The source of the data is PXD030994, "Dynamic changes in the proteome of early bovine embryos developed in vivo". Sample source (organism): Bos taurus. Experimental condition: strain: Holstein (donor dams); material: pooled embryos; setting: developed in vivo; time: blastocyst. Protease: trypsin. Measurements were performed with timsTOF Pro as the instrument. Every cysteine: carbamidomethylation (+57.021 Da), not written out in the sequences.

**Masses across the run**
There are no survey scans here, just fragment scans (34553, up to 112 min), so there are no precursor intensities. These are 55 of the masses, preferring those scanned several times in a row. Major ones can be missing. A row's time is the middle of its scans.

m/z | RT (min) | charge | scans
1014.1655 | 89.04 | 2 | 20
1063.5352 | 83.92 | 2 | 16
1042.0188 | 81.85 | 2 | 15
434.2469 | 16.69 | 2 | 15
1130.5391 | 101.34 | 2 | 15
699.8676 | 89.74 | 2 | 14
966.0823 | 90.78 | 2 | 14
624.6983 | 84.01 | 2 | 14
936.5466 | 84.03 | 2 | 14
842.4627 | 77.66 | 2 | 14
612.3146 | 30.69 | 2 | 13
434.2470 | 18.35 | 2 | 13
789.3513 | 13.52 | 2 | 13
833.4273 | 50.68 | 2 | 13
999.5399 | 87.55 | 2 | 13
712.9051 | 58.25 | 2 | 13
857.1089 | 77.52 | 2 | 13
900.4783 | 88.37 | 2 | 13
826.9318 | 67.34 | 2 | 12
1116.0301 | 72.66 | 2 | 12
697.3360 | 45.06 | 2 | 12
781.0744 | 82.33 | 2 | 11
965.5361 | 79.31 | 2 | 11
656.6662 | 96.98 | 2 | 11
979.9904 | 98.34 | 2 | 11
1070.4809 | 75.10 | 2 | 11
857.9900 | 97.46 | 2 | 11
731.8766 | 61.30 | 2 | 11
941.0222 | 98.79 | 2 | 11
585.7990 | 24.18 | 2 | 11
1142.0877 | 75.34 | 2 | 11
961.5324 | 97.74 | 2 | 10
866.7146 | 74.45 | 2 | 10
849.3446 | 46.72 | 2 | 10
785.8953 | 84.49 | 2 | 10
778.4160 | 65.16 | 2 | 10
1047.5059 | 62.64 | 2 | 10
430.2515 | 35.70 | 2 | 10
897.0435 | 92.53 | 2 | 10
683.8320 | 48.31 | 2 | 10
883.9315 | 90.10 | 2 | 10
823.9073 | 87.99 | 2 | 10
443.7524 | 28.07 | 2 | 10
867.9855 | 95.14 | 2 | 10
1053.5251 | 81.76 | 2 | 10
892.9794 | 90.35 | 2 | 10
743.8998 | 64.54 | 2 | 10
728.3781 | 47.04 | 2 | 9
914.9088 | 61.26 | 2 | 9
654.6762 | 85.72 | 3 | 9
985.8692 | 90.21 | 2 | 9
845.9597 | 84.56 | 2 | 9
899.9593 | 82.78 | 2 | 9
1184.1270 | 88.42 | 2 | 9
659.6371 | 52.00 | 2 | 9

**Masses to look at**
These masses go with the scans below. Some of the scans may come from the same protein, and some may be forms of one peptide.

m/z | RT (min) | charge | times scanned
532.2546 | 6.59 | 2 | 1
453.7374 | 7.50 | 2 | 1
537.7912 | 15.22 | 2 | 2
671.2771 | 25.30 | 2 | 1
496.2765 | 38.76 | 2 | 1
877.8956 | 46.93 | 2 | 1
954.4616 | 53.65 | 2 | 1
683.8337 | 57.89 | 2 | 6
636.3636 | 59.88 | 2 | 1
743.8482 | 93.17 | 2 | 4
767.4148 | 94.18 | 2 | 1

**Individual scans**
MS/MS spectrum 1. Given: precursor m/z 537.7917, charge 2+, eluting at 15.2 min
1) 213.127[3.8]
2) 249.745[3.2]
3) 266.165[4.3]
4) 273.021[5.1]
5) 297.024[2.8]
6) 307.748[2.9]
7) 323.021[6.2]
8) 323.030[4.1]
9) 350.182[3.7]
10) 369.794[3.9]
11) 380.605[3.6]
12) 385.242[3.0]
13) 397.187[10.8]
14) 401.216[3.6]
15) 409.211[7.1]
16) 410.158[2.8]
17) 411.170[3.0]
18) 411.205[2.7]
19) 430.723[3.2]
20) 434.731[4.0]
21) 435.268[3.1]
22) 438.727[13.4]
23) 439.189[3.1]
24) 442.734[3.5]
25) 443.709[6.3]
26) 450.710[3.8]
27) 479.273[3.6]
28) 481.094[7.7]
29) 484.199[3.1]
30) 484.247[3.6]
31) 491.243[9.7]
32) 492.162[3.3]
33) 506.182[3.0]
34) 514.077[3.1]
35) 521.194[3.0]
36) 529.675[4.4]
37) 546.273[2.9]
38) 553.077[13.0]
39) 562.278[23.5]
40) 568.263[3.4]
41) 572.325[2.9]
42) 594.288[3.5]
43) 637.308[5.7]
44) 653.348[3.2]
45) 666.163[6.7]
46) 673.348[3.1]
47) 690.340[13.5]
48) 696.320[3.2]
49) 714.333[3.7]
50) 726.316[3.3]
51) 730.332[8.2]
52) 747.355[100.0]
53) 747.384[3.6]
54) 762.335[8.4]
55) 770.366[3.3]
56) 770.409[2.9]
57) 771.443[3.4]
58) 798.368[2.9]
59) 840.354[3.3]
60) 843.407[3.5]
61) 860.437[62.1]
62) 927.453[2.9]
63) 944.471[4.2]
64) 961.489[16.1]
Possible peptides:
  ITIGQANTEK, 99%
What each peak is: b4 = 385.242, y8^2 = 430.723, y4 = 491.243, y5 = 562.278, y6 = 690.340, y7-NH3 = 730.332, y7 = 747.355, y8-NH3 = 843.407, y8 = 860.437, y9-NH3 = 944.471, y9 = 961.489

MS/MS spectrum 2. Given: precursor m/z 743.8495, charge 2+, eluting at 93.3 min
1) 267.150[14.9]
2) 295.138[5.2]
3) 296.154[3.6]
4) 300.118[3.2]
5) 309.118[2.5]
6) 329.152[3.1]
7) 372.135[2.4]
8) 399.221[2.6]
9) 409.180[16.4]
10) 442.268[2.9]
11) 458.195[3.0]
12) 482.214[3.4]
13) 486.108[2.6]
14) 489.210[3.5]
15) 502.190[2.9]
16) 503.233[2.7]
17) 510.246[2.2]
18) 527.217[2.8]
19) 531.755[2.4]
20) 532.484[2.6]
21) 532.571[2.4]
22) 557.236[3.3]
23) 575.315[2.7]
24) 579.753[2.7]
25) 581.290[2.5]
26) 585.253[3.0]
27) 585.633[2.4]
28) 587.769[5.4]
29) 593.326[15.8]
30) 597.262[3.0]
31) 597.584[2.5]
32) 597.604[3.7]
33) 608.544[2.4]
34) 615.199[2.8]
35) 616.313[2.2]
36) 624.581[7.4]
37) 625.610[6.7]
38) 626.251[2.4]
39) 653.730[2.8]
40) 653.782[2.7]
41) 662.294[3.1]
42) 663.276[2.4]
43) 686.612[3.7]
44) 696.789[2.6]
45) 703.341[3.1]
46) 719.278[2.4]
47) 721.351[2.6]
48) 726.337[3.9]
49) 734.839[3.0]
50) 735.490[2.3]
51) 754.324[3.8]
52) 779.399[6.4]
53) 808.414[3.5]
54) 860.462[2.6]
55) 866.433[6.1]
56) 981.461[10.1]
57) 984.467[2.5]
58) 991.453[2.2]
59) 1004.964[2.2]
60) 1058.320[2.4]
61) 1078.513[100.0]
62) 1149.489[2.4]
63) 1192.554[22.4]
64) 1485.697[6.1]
Possible peptides:
  FFNPDSWADLFK, 99%
What each peak is: a2 = 267.150, b2 = 295.138, int PDS = 300.118, b3 = 409.180, b4-NH3 = 489.210, y5-H2O = 575.315, y10-H2O^2 = 587.769, y5 = 593.326, precursor-H2O^2 = 734.839, y6 = 779.399, y7 = 866.433, y8 = 981.461, y9 = 1078.513, y10 = 1192.554

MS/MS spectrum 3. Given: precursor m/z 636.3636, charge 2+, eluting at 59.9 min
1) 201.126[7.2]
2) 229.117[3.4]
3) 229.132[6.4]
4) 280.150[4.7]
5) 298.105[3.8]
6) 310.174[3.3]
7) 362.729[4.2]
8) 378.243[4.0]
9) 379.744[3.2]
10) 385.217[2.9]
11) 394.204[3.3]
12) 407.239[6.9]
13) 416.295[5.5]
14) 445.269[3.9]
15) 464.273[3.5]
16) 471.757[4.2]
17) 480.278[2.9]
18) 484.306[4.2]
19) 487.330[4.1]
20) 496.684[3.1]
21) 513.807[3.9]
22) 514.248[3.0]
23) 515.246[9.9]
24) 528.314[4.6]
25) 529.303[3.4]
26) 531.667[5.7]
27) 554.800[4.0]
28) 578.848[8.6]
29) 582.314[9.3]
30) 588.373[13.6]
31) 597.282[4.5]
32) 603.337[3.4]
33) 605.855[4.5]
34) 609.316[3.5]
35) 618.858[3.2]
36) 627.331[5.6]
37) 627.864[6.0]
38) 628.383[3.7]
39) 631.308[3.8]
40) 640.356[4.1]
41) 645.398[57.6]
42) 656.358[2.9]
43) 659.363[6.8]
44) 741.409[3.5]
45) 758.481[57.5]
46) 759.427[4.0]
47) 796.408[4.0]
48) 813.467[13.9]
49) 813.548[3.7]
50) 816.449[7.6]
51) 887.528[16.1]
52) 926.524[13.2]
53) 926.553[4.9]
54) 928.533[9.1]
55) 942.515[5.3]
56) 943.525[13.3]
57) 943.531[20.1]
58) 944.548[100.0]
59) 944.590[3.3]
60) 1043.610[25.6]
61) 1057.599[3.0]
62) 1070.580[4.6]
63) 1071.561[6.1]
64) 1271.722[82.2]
Possible peptides:
  DLVGELGTAIRK, 99%
What each peak is: a2 = 201.126, b2 = 229.117, b3-H2O = 310.174, y7^2 = 379.744, y3 = 416.295, y4 = 487.330, b5 = 514.248, b11-NH3^2 = 554.800, y11^2 = 578.848, y5 = 588.373, b6-H2O = 609.316, b6 = 627.331, y6-NH3 = 628.383, y6 = 645.398, y7 = 758.481, y8 = 887.528, y9-H2O = 926.524, y9 = 944.548, y10 = 1043.610, precursor = 1271.722

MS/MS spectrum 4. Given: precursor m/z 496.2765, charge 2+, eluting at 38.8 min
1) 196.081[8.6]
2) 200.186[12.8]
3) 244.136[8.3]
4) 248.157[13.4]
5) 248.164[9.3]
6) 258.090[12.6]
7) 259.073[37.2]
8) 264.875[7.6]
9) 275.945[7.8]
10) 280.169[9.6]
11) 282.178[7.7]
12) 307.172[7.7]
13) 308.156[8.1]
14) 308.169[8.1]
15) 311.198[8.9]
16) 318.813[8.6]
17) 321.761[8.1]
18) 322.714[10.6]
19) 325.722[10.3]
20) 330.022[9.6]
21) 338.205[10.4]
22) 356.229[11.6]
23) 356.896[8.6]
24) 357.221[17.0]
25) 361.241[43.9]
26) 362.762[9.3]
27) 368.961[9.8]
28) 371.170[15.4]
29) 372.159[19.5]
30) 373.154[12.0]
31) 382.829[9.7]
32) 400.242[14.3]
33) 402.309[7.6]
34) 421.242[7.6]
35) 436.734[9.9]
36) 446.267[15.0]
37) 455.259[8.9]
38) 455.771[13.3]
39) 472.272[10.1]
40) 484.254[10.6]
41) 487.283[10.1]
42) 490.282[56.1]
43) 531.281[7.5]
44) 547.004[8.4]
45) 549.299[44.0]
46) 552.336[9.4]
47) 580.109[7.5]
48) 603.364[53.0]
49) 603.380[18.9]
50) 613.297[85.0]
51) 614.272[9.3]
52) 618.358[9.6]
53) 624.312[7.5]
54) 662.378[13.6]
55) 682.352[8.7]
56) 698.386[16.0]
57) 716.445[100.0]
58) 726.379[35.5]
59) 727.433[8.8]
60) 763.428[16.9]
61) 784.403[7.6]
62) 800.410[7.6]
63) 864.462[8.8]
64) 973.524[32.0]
Possible peptides:
  QM(ox)LLELTK, 99%
What each peak is: y2 = 248.157, b2-H2O = 258.090, b2-NH3 = 259.073, y3 = 361.241, b3-H2O = 371.170, b3-NH3 = 372.159, y4-H2O = 472.272, b4-H2O = 484.254, y4 = 490.282, y5 = 603.364, b5-H2O = 613.297, b5-NH3 = 614.272, y6 = 716.445, b6-H2O = 726.379

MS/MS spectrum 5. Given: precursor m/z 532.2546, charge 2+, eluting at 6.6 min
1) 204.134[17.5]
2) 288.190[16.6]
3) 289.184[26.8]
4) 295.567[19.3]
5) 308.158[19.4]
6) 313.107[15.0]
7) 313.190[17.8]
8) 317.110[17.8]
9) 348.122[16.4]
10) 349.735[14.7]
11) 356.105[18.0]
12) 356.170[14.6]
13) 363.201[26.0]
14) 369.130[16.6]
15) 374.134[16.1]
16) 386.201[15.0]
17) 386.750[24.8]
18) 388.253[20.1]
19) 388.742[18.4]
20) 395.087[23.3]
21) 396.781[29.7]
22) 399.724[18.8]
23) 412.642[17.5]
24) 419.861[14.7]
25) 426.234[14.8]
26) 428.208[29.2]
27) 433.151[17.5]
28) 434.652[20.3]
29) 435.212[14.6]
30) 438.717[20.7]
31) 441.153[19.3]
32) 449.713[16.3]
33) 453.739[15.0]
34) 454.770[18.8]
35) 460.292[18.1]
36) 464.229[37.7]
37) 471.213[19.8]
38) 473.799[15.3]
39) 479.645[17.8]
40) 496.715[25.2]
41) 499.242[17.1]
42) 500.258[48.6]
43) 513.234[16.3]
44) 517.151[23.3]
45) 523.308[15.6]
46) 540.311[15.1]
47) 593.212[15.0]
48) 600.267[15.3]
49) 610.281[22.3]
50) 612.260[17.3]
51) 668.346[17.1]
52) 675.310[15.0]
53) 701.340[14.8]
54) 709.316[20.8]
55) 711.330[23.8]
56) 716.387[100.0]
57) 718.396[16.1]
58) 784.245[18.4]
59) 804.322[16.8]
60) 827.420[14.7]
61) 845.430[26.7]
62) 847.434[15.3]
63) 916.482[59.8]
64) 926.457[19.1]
Possible peptides:
  M(ox)AEGEAAVAAK, 99%
What each peak is: y3 = 289.184, b3 = 348.122, y4 = 388.253, precursor-CH4SO^2 = 500.258, b7-CH4SO = 612.260, b8-CH4SO = 711.330, y8 = 716.387, y9-H2O = 827.420, y9 = 845.430, y10 = 916.482

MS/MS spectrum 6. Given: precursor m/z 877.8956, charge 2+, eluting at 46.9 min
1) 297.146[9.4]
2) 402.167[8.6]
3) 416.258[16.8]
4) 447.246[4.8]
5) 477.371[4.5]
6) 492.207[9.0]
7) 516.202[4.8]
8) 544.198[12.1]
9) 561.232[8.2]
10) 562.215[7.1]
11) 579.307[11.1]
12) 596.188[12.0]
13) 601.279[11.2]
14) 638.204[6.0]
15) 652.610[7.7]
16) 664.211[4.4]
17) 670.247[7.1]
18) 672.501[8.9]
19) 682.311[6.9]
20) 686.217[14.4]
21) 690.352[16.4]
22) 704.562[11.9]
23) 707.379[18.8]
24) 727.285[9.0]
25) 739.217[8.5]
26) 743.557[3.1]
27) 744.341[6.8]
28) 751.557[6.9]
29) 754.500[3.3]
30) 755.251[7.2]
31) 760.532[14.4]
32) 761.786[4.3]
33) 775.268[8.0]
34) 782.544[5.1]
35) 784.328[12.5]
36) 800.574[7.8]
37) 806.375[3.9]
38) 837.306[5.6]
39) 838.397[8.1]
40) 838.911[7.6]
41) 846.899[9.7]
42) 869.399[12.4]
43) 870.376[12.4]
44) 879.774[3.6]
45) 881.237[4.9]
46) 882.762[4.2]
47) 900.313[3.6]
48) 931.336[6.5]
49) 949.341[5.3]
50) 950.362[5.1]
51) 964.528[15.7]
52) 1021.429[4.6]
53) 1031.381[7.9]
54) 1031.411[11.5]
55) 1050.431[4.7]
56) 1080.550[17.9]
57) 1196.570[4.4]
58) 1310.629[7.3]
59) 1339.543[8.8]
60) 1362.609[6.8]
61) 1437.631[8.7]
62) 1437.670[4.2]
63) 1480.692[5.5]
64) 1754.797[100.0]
Possible peptides:
  LGM(ox)ENDDSAVQYAIGR, 90%
What each peak is: y4 = 416.258, b5-NH3 = 544.198, b5 = 561.232, y6-NH3 = 690.352, y6 = 707.379, b7-CH4SO = 727.285, y14-NH3^2 = 784.328, precursor-NH3^2 = 869.399, b9-H2O = 931.336, b9 = 949.341, y9 = 964.528, b10-NH3 = 1031.411, b12 = 1339.543, y13 = 1437.670, precursor = 1754.797

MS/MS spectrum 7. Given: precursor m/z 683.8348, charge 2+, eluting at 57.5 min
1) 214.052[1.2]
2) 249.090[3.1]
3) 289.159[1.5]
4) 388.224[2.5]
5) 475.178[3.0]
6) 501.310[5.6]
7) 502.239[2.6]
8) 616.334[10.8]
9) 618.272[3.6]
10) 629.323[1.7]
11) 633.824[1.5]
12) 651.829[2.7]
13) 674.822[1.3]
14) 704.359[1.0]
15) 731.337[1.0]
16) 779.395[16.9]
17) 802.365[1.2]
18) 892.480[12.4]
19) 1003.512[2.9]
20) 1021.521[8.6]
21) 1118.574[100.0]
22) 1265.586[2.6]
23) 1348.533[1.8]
Possible peptides:
  TM(ox)PELYDLVNR, 99%
What each peak is: b2 = 249.090, y2 = 289.159, y3 = 388.224, b4 = 475.178, y4 = 501.310, y5 = 616.334, int PELYD = 618.272, precursor-CH4SO^2 = 651.829, precursor-H2O^2 = 674.822, y6 = 779.395, y7 = 892.480, y8-H2O = 1003.512, y8 = 1021.521, y9 = 1118.574

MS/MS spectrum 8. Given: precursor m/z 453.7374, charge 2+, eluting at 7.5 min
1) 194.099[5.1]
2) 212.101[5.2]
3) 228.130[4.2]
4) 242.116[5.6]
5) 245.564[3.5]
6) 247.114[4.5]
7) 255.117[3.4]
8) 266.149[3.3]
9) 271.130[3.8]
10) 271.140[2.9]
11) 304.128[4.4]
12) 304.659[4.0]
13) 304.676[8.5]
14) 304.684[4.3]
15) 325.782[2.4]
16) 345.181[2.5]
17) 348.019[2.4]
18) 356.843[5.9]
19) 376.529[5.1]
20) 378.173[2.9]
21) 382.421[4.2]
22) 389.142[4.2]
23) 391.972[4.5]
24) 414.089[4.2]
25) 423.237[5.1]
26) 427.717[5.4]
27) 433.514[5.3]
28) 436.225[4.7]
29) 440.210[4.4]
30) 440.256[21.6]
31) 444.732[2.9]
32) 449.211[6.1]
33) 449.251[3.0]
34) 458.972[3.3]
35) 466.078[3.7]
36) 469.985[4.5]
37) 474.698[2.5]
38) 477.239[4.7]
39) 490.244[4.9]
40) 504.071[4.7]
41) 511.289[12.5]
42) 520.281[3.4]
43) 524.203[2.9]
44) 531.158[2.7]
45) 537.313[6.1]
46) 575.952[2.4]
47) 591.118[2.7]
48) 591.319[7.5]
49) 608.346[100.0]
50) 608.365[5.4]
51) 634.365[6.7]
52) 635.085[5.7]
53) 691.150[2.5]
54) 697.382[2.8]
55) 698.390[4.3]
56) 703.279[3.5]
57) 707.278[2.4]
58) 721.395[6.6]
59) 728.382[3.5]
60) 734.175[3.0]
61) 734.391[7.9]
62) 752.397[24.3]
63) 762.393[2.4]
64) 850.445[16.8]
Possible peptides:
  GPGSPAPPAR, 99%
What each peak is: b3 = 212.101, int PAP = 266.149, y6^2 = 304.676, b5-H2O = 378.173, y4 = 440.256, precursor-H2O^2 = 444.732, b6-H2O = 449.211, y5 = 511.289, y6-NH3 = 591.319, y6 = 608.346, y8-H2O = 734.391, y8 = 752.397

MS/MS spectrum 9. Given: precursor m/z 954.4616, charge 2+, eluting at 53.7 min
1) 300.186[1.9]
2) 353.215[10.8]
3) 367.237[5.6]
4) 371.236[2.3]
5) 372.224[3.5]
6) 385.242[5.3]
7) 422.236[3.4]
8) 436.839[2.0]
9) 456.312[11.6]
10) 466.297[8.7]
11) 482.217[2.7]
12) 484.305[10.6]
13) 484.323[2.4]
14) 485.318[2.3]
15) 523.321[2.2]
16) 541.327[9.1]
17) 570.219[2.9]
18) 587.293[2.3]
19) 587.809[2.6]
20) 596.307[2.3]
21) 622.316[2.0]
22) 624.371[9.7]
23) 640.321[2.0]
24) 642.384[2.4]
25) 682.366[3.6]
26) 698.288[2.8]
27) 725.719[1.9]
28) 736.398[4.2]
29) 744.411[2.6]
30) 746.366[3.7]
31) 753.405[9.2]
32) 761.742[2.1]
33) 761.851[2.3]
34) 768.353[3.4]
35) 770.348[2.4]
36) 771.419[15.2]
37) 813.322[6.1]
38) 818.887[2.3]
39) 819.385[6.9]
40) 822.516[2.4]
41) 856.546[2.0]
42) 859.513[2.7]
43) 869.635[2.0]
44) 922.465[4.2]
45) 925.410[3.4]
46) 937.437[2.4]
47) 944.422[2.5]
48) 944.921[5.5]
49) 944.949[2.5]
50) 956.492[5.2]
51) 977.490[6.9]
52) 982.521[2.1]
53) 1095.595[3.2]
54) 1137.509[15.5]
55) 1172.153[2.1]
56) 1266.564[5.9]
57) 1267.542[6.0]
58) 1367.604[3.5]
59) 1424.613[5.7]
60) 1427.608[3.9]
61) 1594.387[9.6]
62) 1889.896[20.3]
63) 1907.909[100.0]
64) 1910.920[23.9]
Possible peptides:
  LASVLGTEPNLDSEM(ox)TSK, 90%
What each peak is: b4-H2O = 353.215, b4 = 371.236, a5 = 456.312, b5-H2O = 466.297, b5 = 484.305, b6-H2O = 523.321, b6 = 541.327, b7-H2O = 624.371, b7 = 642.384, b8-H2O = 753.405, b8 = 771.419, y7 = 813.322, y15^2 = 818.887, precursor-CH4SO^2 = 922.465, b10 = 982.521, b11 = 1095.595, y10 = 1137.509, y11 = 1266.564, y12 = 1367.604, y13 = 1424.613, precursor = 1907.909

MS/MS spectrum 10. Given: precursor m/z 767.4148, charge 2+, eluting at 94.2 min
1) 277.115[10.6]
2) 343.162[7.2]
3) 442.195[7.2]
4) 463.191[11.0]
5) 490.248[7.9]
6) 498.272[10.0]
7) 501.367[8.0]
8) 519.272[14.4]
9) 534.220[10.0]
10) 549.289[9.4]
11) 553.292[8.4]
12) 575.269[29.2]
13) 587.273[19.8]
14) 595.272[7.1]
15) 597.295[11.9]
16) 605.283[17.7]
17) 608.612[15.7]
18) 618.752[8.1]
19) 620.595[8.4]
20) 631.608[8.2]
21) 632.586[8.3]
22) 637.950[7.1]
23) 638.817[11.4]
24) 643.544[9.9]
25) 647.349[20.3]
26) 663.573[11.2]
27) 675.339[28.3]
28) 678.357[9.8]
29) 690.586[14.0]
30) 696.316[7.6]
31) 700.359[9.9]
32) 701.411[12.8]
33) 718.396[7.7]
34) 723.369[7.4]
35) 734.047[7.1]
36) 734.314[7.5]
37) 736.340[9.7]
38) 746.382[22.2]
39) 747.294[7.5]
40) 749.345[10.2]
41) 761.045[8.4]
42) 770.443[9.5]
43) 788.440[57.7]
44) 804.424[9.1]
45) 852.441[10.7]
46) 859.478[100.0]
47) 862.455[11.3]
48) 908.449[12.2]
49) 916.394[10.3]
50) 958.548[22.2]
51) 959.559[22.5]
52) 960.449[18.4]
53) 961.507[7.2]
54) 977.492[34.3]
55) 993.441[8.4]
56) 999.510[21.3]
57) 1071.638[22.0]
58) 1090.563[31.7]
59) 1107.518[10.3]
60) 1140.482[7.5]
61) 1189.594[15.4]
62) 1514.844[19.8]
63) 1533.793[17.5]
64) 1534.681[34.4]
Possible peptides:
  FEWLVASAEQLLK, 99%
What each peak is: b2 = 277.115, b3 = 463.191, a5 = 647.349, b5 = 675.339, y6 = 701.411, b6 = 746.382, y7 = 788.440, y8 = 859.478, y9 = 958.548, y9 isotope = 959.559, y10 = 1071.638

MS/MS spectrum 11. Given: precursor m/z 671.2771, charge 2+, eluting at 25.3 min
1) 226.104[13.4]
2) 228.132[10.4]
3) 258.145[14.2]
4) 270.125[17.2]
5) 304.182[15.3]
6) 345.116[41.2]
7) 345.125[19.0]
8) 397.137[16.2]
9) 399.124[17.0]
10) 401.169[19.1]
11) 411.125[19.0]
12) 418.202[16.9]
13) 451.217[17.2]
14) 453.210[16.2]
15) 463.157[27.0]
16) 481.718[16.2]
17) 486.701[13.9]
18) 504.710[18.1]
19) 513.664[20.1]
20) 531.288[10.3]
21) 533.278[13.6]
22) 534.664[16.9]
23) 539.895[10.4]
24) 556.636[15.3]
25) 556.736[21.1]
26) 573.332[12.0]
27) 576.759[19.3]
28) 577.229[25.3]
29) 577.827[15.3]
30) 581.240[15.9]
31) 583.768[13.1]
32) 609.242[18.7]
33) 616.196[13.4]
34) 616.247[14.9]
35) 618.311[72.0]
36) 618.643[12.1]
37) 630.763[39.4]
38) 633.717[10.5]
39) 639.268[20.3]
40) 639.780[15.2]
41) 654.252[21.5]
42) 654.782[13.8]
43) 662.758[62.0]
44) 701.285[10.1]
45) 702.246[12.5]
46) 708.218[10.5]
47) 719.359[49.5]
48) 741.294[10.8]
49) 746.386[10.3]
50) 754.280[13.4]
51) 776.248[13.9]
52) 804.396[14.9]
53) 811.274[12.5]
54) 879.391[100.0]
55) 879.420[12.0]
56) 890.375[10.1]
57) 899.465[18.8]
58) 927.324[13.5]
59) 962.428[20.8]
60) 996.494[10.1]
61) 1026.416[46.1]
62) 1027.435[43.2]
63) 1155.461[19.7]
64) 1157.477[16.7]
Possible peptides:
  WEM(ox)CTSIDQR, 99%
What each peak is: y3-NH3 = 401.169, y3 = 418.202, b3 = 463.157, y8-H2O^2 = 504.710, y4 = 531.288, y5 = 618.311, precursor-NH3^2 = 662.758, y6 = 719.359, b6 = 811.274, y7 = 879.391, y8-CH4SO = 962.428, y8 = 1026.416, y9 = 1155.461

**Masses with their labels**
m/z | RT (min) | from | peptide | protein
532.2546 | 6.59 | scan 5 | M(ox)AEGEAAVAAK | OPTN
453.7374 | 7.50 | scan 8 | GPGSPAPPAR | MTHFD1L
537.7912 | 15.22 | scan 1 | ITIGQANTEK | MTHFD1L
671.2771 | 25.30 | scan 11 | WEM(ox)CTSIDQR | FUCA1
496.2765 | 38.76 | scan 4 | QM(ox)LLELTK | BCL2L13
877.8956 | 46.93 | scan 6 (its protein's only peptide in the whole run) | LGM(ox)ENDDSAVQYAIGR | CSTF1 (rests on one peptide)
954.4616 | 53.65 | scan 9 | LASVLGTEPNLDSEM(ox)TSK | DPP3
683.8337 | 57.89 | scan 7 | TM(ox)PELYDLVNR | FUCA1
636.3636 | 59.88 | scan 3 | DLVGELGTAIRK | FUCA1
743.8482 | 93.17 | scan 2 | FFNPDSWADLFK | FUCA1
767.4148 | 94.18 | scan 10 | FEWLVASAEQLLK | DPP3

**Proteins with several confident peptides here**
- Scans 1 and 8: 2 peptides of Monofunctional C1-tetrahydrofolate synthase, mitochondrial (MTHFD1L, Q0VCR7). These scans cover residues 60-69 and 584-593 of its 975 residues.
- Scans 2, 3, 7 and 11: 4 peptides of Tissue alpha-L-fucosidase (FUCA1, Q2KIM0). These scans cover residues 117-128, 166-177, 214-224 and 296-305 of its 468 residues.
- Scans 9 and 10: 2 peptides of Dipeptidyl peptidase 3 (DPP3, A0AAA9T7D8). These scans cover residues 236-253 and 363-375 of its 750 residues.